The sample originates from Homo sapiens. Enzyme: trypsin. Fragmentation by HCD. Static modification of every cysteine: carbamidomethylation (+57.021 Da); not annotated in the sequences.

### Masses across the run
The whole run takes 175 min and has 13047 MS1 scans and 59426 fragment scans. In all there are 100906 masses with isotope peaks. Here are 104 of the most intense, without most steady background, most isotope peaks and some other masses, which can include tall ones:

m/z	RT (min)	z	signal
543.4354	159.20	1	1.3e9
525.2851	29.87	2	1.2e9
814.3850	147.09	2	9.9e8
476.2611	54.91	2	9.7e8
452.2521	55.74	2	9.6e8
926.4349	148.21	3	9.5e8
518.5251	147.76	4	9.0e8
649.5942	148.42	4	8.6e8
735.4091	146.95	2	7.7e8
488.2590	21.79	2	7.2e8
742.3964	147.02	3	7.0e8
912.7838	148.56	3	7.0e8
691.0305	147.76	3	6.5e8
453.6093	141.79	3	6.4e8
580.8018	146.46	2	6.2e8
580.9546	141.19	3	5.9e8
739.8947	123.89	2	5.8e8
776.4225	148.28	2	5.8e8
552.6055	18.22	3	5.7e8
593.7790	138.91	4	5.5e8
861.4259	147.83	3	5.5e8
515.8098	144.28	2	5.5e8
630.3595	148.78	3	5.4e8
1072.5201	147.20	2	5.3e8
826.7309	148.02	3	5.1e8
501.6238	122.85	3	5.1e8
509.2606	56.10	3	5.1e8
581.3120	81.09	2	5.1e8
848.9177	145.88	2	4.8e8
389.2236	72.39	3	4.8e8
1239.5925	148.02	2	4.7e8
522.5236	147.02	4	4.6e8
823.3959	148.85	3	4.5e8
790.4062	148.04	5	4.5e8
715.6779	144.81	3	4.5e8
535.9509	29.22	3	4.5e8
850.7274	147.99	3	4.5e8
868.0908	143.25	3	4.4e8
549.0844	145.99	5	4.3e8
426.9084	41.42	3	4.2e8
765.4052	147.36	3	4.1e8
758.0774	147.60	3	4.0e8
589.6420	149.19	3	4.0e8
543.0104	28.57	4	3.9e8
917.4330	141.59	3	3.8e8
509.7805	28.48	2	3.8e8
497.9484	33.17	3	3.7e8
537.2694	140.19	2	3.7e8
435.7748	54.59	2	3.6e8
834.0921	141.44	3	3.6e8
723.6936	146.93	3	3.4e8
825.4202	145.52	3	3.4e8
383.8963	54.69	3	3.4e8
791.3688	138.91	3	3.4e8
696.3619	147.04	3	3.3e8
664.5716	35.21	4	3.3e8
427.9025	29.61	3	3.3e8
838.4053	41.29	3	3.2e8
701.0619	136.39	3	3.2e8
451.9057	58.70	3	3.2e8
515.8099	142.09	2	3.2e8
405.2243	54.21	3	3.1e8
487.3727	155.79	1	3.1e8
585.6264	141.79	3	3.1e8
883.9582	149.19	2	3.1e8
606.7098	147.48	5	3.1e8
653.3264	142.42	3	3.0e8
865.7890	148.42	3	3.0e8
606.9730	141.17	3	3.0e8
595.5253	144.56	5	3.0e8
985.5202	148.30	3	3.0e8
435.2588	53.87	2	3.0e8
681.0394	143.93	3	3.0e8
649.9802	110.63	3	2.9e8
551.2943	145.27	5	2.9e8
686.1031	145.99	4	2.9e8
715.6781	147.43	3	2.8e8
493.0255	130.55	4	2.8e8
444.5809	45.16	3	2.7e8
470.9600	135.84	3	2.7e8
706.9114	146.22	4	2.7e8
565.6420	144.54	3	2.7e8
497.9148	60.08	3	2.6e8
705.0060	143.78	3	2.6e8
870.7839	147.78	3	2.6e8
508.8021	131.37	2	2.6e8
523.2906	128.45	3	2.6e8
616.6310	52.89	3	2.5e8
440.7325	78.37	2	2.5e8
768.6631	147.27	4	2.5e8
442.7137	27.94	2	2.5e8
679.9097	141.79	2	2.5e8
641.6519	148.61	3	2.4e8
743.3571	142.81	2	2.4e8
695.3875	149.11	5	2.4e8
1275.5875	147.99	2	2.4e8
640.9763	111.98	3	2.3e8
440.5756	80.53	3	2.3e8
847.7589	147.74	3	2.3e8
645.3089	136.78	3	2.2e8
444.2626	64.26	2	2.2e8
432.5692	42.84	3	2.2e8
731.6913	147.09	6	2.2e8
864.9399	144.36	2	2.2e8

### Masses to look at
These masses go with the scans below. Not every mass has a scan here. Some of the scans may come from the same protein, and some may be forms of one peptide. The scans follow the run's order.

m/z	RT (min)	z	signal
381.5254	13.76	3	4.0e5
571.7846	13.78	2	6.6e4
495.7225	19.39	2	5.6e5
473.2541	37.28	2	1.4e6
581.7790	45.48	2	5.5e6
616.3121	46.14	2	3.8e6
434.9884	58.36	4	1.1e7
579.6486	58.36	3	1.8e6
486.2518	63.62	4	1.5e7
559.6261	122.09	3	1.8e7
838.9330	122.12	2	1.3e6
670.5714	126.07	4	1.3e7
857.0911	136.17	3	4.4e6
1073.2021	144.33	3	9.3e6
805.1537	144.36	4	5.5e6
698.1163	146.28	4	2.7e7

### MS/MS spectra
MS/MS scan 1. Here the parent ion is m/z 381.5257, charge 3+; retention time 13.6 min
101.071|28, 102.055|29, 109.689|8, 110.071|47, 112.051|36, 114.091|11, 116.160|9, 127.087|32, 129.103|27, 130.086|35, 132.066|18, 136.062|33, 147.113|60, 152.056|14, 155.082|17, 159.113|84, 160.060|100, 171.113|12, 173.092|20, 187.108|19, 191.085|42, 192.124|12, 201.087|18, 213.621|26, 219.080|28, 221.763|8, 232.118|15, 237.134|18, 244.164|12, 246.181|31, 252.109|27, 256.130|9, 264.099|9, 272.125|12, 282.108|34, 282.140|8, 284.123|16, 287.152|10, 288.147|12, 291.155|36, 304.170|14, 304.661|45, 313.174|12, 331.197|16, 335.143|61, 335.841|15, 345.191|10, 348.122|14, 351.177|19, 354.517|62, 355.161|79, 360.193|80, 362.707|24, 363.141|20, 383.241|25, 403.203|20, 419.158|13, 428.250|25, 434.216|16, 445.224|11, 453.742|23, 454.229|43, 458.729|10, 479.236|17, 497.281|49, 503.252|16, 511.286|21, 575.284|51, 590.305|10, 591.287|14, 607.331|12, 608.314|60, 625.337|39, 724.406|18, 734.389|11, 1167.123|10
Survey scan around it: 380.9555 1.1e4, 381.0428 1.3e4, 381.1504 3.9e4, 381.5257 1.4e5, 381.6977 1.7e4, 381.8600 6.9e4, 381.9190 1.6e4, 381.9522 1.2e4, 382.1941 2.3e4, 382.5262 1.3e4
Matched peaks: 147.113 (y1) | 246.181 (y2) | 383.241 (y3) | 192.124 (y3++) | 497.281 (y4) | 625.337 (y5) | 313.174 (y5++) | 724.406 (y6) | 362.707 (y6++) | 219.080 (b2) | 348.122 (b3) | 419.158 (b4) | 129.103 (y1-H2O) | 130.086 (y1-NH3) | 608.314 (y5-NH3) | 304.661 (y5-NH3++) | 453.742 (y8-H2O++) | 454.229 (y8-NH3++) | 155.082 (b2-CH4SO) | 284.123 (b3-CH4SO) | 355.161 (b4-CH4SO) | 191.085 (a2) | 360.193 (precursor-CH4SO+++) | 272.125 (internal AEA) | 351.177 (internal NHV) | 479.236 (internal VQNH) | 101.071 (imm(Q)) | 102.055 (imm(E)) | 110.071 (imm(H))
Best hit: M(ox)AEAVQNHVK (confidence 99%)
Protein: Thioredoxin reductase 2, mitochondrial (TXNRD2, Q9NNW7)

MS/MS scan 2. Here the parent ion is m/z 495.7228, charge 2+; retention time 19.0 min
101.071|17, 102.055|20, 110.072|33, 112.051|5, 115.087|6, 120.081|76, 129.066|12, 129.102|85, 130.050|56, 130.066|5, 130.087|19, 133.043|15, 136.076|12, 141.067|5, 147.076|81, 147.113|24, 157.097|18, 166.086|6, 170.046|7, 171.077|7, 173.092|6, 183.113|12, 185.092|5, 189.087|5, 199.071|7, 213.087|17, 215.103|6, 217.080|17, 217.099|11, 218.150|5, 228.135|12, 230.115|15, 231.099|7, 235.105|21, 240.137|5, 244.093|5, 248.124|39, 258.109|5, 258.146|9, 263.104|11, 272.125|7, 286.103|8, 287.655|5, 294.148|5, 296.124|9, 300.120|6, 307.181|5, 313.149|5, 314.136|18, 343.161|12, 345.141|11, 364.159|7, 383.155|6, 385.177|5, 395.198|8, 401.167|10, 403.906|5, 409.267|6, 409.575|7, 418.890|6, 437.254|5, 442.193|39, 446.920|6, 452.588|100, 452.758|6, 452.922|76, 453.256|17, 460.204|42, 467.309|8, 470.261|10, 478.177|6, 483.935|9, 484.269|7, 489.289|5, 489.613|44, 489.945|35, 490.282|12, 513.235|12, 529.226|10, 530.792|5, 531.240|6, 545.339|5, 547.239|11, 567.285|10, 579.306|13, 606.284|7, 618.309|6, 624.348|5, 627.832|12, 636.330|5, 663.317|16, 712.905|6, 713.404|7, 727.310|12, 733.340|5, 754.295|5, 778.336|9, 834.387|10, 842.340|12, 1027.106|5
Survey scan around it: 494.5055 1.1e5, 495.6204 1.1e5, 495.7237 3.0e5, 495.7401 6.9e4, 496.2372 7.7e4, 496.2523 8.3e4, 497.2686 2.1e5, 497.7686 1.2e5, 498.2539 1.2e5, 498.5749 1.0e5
Matched peaks: 147.076 (y1) | 248.124 (y2) | 460.204 (y4) | 547.239 (y5) | 129.066 (b2) | 228.135 (b3) | 343.161 (b4) | 531.240 (b6) | 130.050 (y1-NH3) | 230.115 (y2-H2O) | 231.099 (y2-NH3) | 345.141 (y3-H2O) | 442.193 (y4-H2O) | 529.226 (y5-H2O) | 513.235 (b6-H2O) | 101.071 (a2) | 272.125 (internal GVD) | 296.124 (internal PDT-H2O) | 300.120 (internal SPD) | 314.136 (internal PDT) | 401.167 (internal DTSP)
Best hit: AGVDTSPDTQ (confidence 99%)
Protein: Thioredoxin reductase 2, mitochondrial (TXNRD2, Q9NNW7)

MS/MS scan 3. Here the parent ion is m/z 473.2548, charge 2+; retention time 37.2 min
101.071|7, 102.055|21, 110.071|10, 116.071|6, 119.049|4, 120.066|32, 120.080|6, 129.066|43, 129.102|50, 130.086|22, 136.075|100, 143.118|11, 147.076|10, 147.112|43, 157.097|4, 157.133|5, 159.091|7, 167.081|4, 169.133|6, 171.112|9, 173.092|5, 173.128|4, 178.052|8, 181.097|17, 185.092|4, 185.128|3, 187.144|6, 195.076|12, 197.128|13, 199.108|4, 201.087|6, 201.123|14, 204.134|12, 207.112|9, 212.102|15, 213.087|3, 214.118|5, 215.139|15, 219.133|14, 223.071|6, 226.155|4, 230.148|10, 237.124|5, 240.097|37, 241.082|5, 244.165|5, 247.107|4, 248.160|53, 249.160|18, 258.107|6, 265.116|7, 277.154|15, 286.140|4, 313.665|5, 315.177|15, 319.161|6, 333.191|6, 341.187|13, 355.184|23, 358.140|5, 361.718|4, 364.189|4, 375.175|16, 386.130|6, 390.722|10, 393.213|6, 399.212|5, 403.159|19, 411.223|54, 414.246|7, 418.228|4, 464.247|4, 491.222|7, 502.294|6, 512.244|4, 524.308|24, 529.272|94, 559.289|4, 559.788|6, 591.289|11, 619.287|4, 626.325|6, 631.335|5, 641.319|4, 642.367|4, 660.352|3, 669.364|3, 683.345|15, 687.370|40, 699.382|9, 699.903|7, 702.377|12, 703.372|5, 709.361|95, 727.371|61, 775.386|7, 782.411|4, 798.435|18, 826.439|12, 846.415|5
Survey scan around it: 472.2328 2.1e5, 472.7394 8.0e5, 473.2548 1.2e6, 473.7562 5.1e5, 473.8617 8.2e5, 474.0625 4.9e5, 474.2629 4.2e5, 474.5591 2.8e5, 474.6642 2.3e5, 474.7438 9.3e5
Matched peaks: 120.066 (y1) | 219.133 (y2) | 414.246 (b4) | 529.272 (b5) | 626.325 (b6) | 313.665 (b6++) | 727.371 (b7) | 364.189 (b7++) | 826.439 (b8) | 102.055 (y1-H2O) | 201.123 (y2-H2O) | 512.244 (b5-NH3) | 709.361 (b7-H2O) | 355.184 (b7-H2O++) | 699.382 (a7) | 464.247 (precursor-H2O++) | 286.140 (internal GLD)
Best hit: RSGLDPTVT (confidence 99%)
Protein: Thioredoxin reductase 2, mitochondrial (TXNRD2, Q9NNW7)

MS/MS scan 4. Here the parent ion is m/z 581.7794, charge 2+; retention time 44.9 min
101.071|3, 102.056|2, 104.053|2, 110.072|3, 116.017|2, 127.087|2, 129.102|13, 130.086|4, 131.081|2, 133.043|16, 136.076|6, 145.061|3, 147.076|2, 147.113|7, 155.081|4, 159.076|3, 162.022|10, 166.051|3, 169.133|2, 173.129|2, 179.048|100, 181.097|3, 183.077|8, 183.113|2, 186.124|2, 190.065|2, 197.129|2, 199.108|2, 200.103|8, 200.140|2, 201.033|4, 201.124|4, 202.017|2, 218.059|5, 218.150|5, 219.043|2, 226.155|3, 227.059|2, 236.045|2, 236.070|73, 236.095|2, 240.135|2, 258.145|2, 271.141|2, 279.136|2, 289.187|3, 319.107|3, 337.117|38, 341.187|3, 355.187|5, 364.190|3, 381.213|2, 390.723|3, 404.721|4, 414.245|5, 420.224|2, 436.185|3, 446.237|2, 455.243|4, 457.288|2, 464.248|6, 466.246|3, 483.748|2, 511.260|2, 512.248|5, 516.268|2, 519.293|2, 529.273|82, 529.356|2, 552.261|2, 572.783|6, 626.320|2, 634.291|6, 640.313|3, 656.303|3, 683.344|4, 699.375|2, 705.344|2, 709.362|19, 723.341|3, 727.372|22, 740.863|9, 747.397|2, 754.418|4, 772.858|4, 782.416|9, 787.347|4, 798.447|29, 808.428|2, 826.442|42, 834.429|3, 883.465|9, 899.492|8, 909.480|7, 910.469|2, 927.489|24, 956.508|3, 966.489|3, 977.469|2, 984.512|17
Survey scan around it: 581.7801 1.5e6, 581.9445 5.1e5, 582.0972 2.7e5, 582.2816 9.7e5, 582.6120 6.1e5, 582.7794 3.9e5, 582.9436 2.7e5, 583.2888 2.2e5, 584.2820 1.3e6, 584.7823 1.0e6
Compared with scan 3, the neutral mass is about 217.05 Da heavier. Shared peaks include scan 3's b4, b5, b6, b7, b7++ and b8. Moved by the same mass: scan 3's y1 to 337.117 (y3 here), y2 to 436.185 (y4 here).
Matched peaks: 179.048 (y1) | 236.070 (y2) | 337.117 (y3) | 436.185 (y4) | 634.291 (y6) | 414.245 (b4) | 529.273 (b5) | 626.320 (b6) | 727.372 (b7) | 364.190 (b7++) | 826.442 (b8) | 927.489 (b9) | 464.248 (b9++) | 984.512 (b10) | 218.059 (y2-H2O) | 319.107 (y3-H2O) | 511.260 (b5-H2O) | 512.248 (b5-NH3) | 709.362 (b7-H2O) | 355.187 (b7-H2O++) | 808.428 (b8-H2O) | 404.721 (b8-H2O++) | 909.480 (b9-H2O) | 910.469 (b9-NH3) | 455.243 (b9-H2O++) | 483.748 (b10-H2O++) | 699.375 (a7) | 798.447 (a8) | 899.492 (a9) | 131.081 (internal TG-CO) | 145.061 (internal SG) | 159.076 (internal TG) | 173.129 (internal TV-CO) | 181.097 (internal PT-H2O) | 183.113 (internal TV-H2O) | 199.108 (internal PT) | 201.124 (internal TV) | 240.135 (internal SGL-H2O) | 258.145 (internal SGL) | 133.043 (imm(C(cam)))
Best hit: RSGLDPTVTGC (confidence 99%)
Protein: Thioredoxin reductase 2, mitochondrial (TXNRD2, Q9NNW7)

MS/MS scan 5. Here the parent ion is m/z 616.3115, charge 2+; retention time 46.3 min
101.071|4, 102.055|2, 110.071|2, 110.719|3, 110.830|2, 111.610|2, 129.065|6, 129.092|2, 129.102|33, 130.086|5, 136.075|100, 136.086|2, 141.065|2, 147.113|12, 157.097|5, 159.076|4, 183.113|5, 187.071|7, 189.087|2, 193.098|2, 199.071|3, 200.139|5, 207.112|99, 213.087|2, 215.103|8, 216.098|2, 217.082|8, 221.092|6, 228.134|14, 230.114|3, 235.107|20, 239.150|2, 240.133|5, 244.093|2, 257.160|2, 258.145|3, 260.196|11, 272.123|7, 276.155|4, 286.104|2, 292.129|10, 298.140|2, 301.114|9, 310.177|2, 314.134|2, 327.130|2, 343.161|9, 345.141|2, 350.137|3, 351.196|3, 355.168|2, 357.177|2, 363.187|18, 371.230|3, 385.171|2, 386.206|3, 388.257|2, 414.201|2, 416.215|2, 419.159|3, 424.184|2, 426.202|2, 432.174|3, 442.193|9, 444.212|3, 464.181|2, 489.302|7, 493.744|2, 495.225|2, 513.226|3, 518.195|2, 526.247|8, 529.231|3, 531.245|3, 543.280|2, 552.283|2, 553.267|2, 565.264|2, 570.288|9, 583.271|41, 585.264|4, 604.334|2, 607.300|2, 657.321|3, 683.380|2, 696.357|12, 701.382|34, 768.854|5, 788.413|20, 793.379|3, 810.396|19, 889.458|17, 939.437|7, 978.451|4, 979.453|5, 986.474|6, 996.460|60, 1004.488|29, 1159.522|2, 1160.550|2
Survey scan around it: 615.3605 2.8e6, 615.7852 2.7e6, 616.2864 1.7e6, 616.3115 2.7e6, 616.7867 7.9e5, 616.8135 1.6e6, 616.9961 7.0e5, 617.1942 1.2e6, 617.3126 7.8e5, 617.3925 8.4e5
Against scan 2, this peptide measures about 241.18 Da heavier. Recurring here: scan 2's b2, b3, b4 and b6. Moved by the same mass: that scan's y1 to 388.257 (y3 here), y2 to 489.302 (y4 here), y4 to 701.382 (y6 here), y5 to 788.413 (y7 here).
Matched peaks: 260.196 (y2) | 388.257 (y3) | 489.302 (y4) | 604.334 (y5) | 701.382 (y6) | 351.196 (y6++) | 788.413 (y7) | 889.458 (y8) | 1004.488 (y9) | 552.283 (y10++) | 129.065 (b2) | 228.134 (b3) | 343.161 (b4) | 444.212 (b5) | 531.245 (b6) | 371.230 (y3-NH3) | 986.474 (y9-H2O) | 493.744 (y9-H2O++) | 543.280 (y10-H2O++) | 426.202 (b5-H2O) | 513.226 (b6-H2O) | 101.071 (a2) | 200.139 (a3) | 416.215 (a5) | 607.300 (precursor-H2O++) | 272.123 (internal GVD) | 314.134 (internal PDT) | 327.130 (internal DTQ-H2O) | 345.141 (internal DTQ) | 442.193 (internal PDTQ) | 570.288 (internal PDTQK)
Best hit: AGVDTSPDTQKI (confidence 99%)
Protein: Thioredoxin reductase 2, mitochondrial (TXNRD2, Q9NNW7)

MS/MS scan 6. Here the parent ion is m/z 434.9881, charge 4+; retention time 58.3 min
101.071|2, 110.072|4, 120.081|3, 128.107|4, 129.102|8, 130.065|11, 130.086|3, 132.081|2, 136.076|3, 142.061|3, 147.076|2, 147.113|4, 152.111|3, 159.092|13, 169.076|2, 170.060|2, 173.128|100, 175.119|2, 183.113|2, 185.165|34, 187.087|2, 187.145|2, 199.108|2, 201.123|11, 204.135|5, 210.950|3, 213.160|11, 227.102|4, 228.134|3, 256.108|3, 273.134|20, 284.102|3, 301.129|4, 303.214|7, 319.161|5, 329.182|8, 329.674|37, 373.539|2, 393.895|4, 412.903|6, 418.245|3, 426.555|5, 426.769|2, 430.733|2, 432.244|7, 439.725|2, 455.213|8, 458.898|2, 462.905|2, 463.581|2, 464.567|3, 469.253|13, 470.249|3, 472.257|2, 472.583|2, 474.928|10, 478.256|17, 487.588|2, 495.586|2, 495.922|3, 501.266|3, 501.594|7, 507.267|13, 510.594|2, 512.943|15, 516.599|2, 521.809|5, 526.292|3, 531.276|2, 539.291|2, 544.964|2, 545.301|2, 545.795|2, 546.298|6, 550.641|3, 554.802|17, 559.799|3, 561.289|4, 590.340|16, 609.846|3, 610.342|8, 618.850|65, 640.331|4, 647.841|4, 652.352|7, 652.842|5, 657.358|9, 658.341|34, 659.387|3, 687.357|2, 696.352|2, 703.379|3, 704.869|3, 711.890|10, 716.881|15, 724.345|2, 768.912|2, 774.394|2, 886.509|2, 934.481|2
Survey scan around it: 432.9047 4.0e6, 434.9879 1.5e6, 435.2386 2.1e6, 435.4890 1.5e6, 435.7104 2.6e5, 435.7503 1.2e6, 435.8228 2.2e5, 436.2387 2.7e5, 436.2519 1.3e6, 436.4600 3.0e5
Matched peaks: 147.113 (y1) | 303.214 (y2) | 152.111 (y2++) | 418.245 (y3) | 546.298 (y4) | 659.387 (y5) | 886.509 (y7) | 521.809 (y8++) | 590.340 (y9++) | 393.895 (y9+++) | 618.850 (y10++) | 412.903 (y10+++) | 711.890 (y11++) | 474.928 (y11+++) | 768.912 (y12++) | 512.943 (y12+++) | 550.641 (y13+++) | 201.123 (b2) | 129.102 (y1-H2O) | 130.086 (y1-NH3) | 609.846 (y10-H2O++) | 610.342 (y10-NH3++) | 703.379 (y11-NH3++) | 183.113 (b2-H2O) | 173.128 (a2) | 430.733 (precursor-NH3++++) | 228.134 (internal LN) | 273.134 (internal NW-CO) | 301.129 (internal NW) | 101.071 (imm(Q)) | 110.072 (imm(H)) | 159.092 (imm(W))
Best hit: SLNWGHRVQLQDRK (confidence 99%)
Protein: Thioredoxin reductase 2, mitochondrial (TXNRD2, Q9NNW7)

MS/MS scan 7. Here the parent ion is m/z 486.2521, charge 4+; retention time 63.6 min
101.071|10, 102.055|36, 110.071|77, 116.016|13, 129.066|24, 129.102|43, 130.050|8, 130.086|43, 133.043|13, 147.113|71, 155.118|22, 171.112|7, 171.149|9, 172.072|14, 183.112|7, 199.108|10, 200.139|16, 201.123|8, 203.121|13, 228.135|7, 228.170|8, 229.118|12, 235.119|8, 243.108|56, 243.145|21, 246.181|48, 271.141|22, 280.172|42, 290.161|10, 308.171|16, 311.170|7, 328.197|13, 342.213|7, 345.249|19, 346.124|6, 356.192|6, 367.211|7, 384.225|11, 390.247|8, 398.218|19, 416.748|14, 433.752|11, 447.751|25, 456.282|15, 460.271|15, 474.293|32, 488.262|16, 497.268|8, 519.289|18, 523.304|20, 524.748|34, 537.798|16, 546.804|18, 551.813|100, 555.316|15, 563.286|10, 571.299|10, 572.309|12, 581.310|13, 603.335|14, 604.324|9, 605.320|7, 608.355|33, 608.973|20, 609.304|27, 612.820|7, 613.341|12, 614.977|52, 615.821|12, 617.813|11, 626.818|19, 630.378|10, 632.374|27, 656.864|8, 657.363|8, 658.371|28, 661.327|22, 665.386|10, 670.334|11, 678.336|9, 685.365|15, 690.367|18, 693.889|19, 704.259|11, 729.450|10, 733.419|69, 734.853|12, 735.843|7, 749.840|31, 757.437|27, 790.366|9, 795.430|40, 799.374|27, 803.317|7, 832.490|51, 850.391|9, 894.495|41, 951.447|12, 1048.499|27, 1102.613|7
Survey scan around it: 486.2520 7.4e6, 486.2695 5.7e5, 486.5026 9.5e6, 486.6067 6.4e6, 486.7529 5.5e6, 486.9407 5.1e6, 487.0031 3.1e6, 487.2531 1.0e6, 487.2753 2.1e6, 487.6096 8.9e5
Matched peaks: 147.113 (y1) | 246.181 (y2) | 345.249 (y3) | 474.293 (y4) | 603.335 (y5) | 690.367 (y6) | 850.391 (y7) | 951.447 (y8) | 1048.499 (y9) | 524.748 (y9++) | 678.336 (y12++) | 571.299 (y15+++) | 614.977 (y16+++) | 488.262 (b4) | 757.437 (b7) | 894.495 (b8) | 447.751 (b8++) | 546.804 (b10++) | 626.818 (b11++) | 670.334 (b12++) | 734.853 (b13++) | 799.374 (b14++) | 129.102 (y1-H2O) | 130.086 (y1-NH3) | 228.170 (y2-H2O) | 456.282 (y4-H2O) | 537.798 (b10-H2O++) | 617.813 (b11-H2O++) | 661.327 (b12-H2O++) | 790.366 (b14-H2O++) | 203.121 (a2) | 460.271 (a4) | 308.171 (internal GIH) | 346.124 (internal SEE) | 704.259 (internal PTCSEE) | 102.055 (imm(E)) | 110.071 (imm(H)) | 133.043 (imm(C(cam)))
Best hit: VMRTVGIHPTCSEEVVK (confidence 99%)
Protein: Thioredoxin reductase 2, mitochondrial (TXNRD2, Q9NNW7)

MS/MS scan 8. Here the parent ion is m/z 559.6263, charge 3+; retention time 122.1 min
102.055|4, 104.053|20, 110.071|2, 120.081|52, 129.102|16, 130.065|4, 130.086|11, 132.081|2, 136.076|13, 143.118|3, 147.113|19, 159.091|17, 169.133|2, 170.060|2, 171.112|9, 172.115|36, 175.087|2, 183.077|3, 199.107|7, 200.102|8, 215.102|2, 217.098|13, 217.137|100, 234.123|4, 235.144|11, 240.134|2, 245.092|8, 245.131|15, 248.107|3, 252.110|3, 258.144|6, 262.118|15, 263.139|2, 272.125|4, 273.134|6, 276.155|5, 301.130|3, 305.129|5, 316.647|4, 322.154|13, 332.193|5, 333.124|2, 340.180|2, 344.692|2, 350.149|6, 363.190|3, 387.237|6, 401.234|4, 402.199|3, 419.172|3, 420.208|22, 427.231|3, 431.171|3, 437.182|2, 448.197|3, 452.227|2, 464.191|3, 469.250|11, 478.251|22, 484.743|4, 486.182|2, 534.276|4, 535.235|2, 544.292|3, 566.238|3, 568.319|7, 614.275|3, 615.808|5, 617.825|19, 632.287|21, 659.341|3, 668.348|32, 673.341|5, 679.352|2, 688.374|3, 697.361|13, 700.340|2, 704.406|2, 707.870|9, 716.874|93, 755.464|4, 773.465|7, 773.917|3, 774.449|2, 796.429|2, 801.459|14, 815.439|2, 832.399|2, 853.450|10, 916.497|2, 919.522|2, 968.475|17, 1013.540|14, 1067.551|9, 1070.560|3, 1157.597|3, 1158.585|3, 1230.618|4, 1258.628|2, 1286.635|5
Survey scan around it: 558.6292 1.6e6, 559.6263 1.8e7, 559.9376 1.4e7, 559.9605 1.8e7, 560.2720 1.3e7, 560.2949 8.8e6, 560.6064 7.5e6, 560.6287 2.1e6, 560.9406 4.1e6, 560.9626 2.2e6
Matched peaks: 147.113 (y1) | 276.155 (y2) | 363.190 (y3) | 420.208 (y4) | 535.235 (y5) | 632.287 (y6) | 316.647 (y6++) | 832.399 (y8) | 544.292 (y10++) | 617.825 (y11++) | 668.348 (y12++) | 716.874 (y13++) | 478.251 (y13+++) | 245.131 (b2) | 129.102 (y1-H2O) | 130.086 (y1-NH3) | 258.144 (y2-H2O) | 402.199 (y4-H2O) | 614.275 (y6-H2O) | 659.341 (y12-H2O++) | 707.870 (y13-H2O++) | 217.137 (a2) | 171.112 (internal PT-CO) | 199.107 (internal PT) | 486.182 (internal PDGSE) | 688.374 (internal PTFVRS) | 102.055 (imm(E)) | 104.053 (imm(M)) | 120.081 (imm(F))
Best hit: MLPTFVRSIPDGSEK (confidence 99%)
Protein: Hexokinase-1 (HK1, P19367)
Likely co-fragmented peptide: FNWYVDGVEVHNAK (3+), giving 262.118 (b2) | 332.193 (y3) | 448.197 (b3) | 469.250 (y4) | 568.319 (y5) | 697.361 (y6) | 796.429 (y7) | 853.450 (y8) | 968.475 (y9) | 1067.551 (y10) | 1230.618 (y11)

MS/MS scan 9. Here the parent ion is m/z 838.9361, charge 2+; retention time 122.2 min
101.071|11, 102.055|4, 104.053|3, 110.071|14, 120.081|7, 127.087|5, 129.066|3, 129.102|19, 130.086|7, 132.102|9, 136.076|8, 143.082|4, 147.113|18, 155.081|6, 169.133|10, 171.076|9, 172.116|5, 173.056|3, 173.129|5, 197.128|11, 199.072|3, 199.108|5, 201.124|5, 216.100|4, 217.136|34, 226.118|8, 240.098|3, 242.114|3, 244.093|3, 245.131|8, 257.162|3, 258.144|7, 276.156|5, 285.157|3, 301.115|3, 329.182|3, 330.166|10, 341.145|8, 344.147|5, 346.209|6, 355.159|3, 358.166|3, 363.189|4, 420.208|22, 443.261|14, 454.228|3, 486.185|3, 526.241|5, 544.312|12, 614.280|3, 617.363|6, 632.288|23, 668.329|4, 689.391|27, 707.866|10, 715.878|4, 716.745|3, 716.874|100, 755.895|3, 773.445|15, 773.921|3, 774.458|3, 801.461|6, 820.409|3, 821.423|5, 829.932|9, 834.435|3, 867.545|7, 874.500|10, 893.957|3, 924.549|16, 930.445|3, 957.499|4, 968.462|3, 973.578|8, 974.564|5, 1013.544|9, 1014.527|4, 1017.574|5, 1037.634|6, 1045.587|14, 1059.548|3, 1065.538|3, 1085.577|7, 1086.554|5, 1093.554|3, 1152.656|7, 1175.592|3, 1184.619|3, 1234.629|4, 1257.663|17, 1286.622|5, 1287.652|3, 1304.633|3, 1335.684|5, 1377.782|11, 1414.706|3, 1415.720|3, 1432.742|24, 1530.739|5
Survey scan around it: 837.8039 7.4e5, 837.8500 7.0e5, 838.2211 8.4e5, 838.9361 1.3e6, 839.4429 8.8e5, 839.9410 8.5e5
Same neutral mass as scan 8, at another charge and at about the same time. Shared peaks include that scan's b2, y1, y2, y3, y4, y6 and y13++.
Matched peaks: 147.113 (y1) | 276.156 (y2) | 363.189 (y3) | 420.208 (y4) | 632.288 (y6) | 1335.684 (y12) | 1432.742 (y13) | 716.874 (y13++) | 245.131 (b2) | 1045.587 (b9) | 1257.663 (b11) | 129.102 (y1-H2O) | 130.086 (y1-NH3) | 258.144 (y2-H2O) | 614.280 (y6-H2O) | 1415.720 (y13-NH3) | 707.866 (y13-H2O++) | 217.136 (a2) | 829.932 (precursor-H2O++) | 173.056 (internal DG) | 173.129 (internal SI-CO) | 199.108 (internal PT) | 201.124 (internal SI) | 486.185 (internal PDGSE) | 102.055 (imm(E)) | 104.053 (imm(M)) | 120.081 (imm(F))
Best hit: MLPTFVRSIPDGSEK (confidence 99%)
Protein: Hexokinase-1 (HK1, P19367)

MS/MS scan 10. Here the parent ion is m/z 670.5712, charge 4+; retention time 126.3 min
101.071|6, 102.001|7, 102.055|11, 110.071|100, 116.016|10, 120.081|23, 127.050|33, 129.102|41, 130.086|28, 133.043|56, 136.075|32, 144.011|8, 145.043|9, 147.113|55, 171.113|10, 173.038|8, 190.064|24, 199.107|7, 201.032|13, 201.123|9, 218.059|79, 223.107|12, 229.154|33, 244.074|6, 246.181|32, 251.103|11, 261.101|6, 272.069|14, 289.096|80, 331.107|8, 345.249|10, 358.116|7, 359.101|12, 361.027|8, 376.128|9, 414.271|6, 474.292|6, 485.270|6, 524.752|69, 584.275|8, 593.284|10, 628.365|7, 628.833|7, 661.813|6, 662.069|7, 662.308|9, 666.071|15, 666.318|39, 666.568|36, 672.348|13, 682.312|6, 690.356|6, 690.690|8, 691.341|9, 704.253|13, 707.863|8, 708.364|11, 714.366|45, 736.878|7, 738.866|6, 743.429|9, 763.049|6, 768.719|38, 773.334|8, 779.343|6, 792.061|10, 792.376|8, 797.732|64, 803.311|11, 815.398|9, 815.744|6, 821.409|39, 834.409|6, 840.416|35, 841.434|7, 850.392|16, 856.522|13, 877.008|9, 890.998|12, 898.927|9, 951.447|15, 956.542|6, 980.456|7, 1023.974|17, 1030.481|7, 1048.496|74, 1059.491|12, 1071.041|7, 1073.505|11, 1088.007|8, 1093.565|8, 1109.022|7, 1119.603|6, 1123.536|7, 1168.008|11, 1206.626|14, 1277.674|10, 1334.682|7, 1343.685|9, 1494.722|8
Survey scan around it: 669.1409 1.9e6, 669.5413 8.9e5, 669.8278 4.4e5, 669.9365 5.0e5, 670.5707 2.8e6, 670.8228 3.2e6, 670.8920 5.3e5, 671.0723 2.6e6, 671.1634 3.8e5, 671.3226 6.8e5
Against scan 7, the neutral mass is about 737.28 Da heavier. Recurring here: scan 7's y1, y2, y3, y4, y7, y8, y9 and y9++. Shifted by that mass, divided by the ion's charge: that scan's b7 to 1494.722 (b14 here), b14++ to 1168.008 (b21++ here).
Matched peaks: 147.113 (y1) | 246.181 (y2) | 345.249 (y3) | 474.292 (y4) | 850.392 (y7) | 951.447 (y8) | 1048.496 (y9) | 524.752 (y9++) | 593.284 (y10++) | 690.690 (y18+++) | 1071.041 (y19++) | 714.366 (y19+++) | 768.719 (y20+++) | 797.732 (y21+++) | 821.409 (y22+++) | 840.416 (y23+++) | 218.059 (b2) | 289.096 (b3) | 376.128 (b4) | 1494.722 (b14) | 1168.008 (b21++) | 129.102 (y1-H2O) | 130.086 (y1-NH3) | 229.154 (y2-NH3) | 1030.481 (y9-H2O) | 584.275 (y10-H2O++) | 358.116 (b4-H2O) | 682.312 (b13-H2O++) | 133.043 (a1) | 190.064 (a2) | 261.101 (a3) | 666.071 (precursor-H2O++++) | 666.318 (precursor-NH3++++) | 171.113 (internal GI) | 199.107 (internal PT) | 201.123 (internal TV) | 223.107 (internal SY-CO) | 251.103 (internal SY) | 704.253 (internal PTCSEE) | 101.071 (imm(Q)) | 102.055 (imm(E)) | 110.071 (imm(H)) | 136.075 (imm(Y)) | 666.568 (precursor-NH3++++ isotope)
Best hit: CGASYAQVMRTVGIHPTCSEEVVK (confidence 99%)
Protein: Thioredoxin reductase 2, mitochondrial (TXNRD2, Q9NNW7)

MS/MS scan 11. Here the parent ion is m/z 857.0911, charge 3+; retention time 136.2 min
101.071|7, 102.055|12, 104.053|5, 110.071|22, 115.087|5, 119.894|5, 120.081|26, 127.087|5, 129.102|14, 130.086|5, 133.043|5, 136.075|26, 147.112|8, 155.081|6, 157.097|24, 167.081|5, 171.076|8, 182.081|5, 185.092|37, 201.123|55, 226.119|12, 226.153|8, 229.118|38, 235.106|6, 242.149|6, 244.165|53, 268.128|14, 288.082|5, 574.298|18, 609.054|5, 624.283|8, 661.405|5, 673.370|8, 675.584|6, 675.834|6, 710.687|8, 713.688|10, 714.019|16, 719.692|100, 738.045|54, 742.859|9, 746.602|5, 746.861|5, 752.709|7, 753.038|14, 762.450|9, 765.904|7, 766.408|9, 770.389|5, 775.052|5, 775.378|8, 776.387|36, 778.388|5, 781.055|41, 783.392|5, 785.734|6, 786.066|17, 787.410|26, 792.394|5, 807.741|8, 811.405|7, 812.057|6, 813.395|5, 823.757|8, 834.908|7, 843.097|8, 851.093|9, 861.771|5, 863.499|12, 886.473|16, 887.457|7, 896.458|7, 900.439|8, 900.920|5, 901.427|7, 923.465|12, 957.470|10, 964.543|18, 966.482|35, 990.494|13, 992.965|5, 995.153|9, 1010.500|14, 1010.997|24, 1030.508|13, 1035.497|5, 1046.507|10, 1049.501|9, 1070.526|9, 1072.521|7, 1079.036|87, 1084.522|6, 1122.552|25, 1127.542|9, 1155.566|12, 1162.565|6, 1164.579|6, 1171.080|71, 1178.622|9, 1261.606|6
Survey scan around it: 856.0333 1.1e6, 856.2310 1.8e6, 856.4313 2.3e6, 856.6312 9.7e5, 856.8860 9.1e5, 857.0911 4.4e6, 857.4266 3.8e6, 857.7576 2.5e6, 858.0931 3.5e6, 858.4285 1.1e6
Matched peaks: 147.112 (y1) | 244.165 (y2) | 574.298 (y5) | 673.370 (y6) | 787.410 (y7) | 886.473 (y8) | 1046.507 (y9) | 1261.606 (y12) | 966.482 (y18++) | 1030.508 (y19++) | 1079.036 (y20++) | 1122.552 (y21++) | 1171.080 (y22++) | 781.055 (y22+++) | 229.118 (b2) | 129.102 (y1-H2O) | 130.086 (y1-NH3) | 226.153 (y2-H2O) | 770.389 (y7-NH3) | 957.470 (y18-H2O++) | 1070.526 (y20-NH3++) | 1162.565 (y22-NH3++) | 201.123 (a2) | 851.093 (precursor-H2O+++) | 101.071 (imm(Q)) | 102.055 (imm(E)) | 133.043 (imm(C(cam)))
Best hit: VEPSPQGTRWGLGGTCVNVGCIPK (confidence 99%)
Protein: Thioredoxin reductase 2, mitochondrial (TXNRD2, Q9NNW7)

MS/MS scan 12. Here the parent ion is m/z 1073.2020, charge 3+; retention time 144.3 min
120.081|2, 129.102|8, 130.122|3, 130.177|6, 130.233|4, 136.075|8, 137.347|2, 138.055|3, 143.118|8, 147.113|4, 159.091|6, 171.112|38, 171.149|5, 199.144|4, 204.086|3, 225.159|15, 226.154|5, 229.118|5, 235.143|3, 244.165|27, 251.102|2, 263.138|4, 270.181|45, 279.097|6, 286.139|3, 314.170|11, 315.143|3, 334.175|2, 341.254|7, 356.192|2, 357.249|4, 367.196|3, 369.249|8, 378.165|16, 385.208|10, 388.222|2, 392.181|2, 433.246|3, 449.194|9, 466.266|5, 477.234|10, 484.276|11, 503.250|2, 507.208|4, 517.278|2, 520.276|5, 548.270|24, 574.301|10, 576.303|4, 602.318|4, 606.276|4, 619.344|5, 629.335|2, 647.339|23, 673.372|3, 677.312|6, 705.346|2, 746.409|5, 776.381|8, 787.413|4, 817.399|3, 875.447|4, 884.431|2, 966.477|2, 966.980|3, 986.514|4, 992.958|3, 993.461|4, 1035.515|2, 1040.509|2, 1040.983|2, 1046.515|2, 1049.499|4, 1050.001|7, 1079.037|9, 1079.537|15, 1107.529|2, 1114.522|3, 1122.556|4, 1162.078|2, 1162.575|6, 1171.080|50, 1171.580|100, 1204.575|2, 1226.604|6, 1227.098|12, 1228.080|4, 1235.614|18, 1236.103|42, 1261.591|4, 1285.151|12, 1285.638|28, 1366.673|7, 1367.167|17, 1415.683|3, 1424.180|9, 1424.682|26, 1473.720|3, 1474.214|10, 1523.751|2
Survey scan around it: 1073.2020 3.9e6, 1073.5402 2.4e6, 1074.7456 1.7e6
Matched peaks: 147.113 (y1) | 244.165 (y2) | 357.249 (y3) | 517.278 (y4) | 574.301 (y5) | 673.372 (y6) | 787.413 (y7) | 1046.515 (y9) | 1204.575 (y11) | 1261.591 (y12) | 966.477 (y18++) | 1079.037 (y20++) | 1122.556 (y21++) | 1171.080 (y22++) | 1235.614 (y23++) | 1366.673 (y25++) | 1424.180 (y26++) | 1473.720 (y27++) | 171.112 (b2) | 270.181 (b3) | 369.249 (b4) | 484.276 (b5) | 647.339 (b6) | 746.409 (b7) | 875.447 (b8) | 129.102 (y1-H2O) | 226.154 (y2-H2O) | 1162.078 (y22-H2O++) | 1162.575 (y22-NH3++) | 1226.604 (y23-H2O++) | 1227.098 (y23-NH3++) | 466.266 (b5-H2O) | 629.335 (b6-H2O) | 884.431 (b16-NH3++) | 143.118 (a2) | 341.254 (a4) | 619.344 (a6) | 171.149 (internal VV-CO) | 199.144 (internal VV) | 229.118 (internal VE) | 235.143 (internal YV-CO) | 251.102 (internal DY-CO) | 263.138 (internal YV) | 279.097 (internal DY) | 314.170 (internal VVD) | 378.165 (internal VDY) | 385.208 (internal AVVD) | 392.181 (internal YVE) | 477.234 (internal VVDY) | 507.208 (internal DYVE) | 136.075 (imm(Y)) | 159.091 (imm(W)) | 966.980 (y18++ isotope) | 1079.537 (y20++ isotope) | 1171.580 (y22++ isotope) | 1367.167 (y25++ isotope) | 1424.682 (y26++ isotope) | 1474.214 (y27++ isotope)
Best hit: VAVVDYVEPSPQGTRWGLGGTCVNVGCIPK with an M+2 precursor (confidence 98%)
Protein: Thioredoxin reductase 2, mitochondrial (TXNRD2, Q9NNW7)

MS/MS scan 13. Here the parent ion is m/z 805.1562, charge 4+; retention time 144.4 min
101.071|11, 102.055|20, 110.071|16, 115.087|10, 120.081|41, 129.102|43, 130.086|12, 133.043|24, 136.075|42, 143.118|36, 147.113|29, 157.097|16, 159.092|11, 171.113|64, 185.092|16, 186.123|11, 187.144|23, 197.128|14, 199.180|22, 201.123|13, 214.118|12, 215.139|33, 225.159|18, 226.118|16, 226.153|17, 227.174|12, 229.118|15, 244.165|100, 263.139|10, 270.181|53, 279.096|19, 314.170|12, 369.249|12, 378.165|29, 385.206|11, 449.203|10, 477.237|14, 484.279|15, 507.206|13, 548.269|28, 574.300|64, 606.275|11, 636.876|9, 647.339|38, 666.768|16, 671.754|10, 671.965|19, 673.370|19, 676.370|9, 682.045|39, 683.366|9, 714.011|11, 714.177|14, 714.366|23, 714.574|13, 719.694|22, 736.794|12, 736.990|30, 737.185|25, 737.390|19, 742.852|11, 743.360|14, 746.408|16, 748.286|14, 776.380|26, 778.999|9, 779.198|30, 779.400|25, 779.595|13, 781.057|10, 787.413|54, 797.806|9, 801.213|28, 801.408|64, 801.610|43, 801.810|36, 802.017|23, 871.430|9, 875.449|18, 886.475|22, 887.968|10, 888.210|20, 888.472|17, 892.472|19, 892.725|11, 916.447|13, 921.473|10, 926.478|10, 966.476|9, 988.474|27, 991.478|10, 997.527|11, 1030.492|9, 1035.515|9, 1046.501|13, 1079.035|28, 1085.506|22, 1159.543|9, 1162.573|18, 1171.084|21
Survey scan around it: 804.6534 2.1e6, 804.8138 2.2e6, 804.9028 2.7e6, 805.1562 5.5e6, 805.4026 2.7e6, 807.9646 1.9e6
Matched peaks: 147.113 (y1) | 244.165 (y2) | 574.300 (y5) | 673.370 (y6) | 787.413 (y7) | 886.475 (y8) | 1046.501 (y9) | 966.476 (y18++) | 1079.035 (y20++) | 719.694 (y20+++) | 1171.084 (y22++) | 781.057 (y22+++) | 171.113 (b2) | 270.181 (b3) | 369.249 (b4) | 484.279 (b5) | 647.339 (b6) | 746.408 (b7) | 875.449 (b8) | 129.102 (y1-H2O) | 130.086 (y1-NH3) | 226.153 (y2-H2O) | 1162.573 (y22-NH3++) | 143.118 (a2) | 314.170 (internal VVD) | 378.165 (internal VDY) | 385.206 (internal AVVD) | 477.237 (internal VVDY) | 507.206 (internal DYVE) | 101.071 (imm(Q)) | 102.055 (imm(E)) | 133.043 (imm(C(cam))) | 136.075 (imm(Y)) | 159.092 (imm(W))
Best hit: VAVVDYVEPSPQGTRWGLGGTCVNVGCIPK with an M+2 precursor (confidence 99%)
Protein: Thioredoxin reductase 2, mitochondrial (TXNRD2, Q9NNW7)

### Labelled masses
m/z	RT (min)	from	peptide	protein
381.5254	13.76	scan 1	M(ox)AEAVQNHVK	TXNRD2
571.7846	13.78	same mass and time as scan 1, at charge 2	M(ox)AEAVQNHVK	TXNRD2
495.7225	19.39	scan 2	AGVDTSPDTQ	TXNRD2
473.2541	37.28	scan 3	RSGLDPTVT	TXNRD2
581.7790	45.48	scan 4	RSGLDPTVTGC	TXNRD2
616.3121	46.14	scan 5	AGVDTSPDTQKI	TXNRD2
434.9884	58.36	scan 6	SLNWGHRVQLQDRK	TXNRD2
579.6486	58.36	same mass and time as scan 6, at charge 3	SLNWGHRVQLQDRK	TXNRD2
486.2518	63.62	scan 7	VMRTVGIHPTCSEEVVK	TXNRD2
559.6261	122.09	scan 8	MLPTFVRSIPDGSEK	HK1
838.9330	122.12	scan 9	MLPTFVRSIPDGSEK	HK1
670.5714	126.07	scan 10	CGASYAQVMRTVGIHPTCSEEVVK	TXNRD2
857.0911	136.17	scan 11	VEPSPQGTRWGLGGTCVNVGCIPK	TXNRD2
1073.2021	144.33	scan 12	VAVVDYVEPSPQGTRWGLGGTCVNVGCIPK with an M+2 precursor	TXNRD2
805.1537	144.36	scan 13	VAVVDYVEPSPQGTRWGLGGTCVNVGCIPK with an M+2 precursor	TXNRD2
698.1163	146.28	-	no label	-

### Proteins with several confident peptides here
- Scans 1, 2, 3, 4, 5, 6, 7, 10, 11, 12 and 13: 10 peptides of Thioredoxin reductase 2, mitochondrial (TXNRD2, Q9NNW7). These scans cover residues 65-94, 128-151, 330-341, 483-506 and 512-522 of its 524 residues.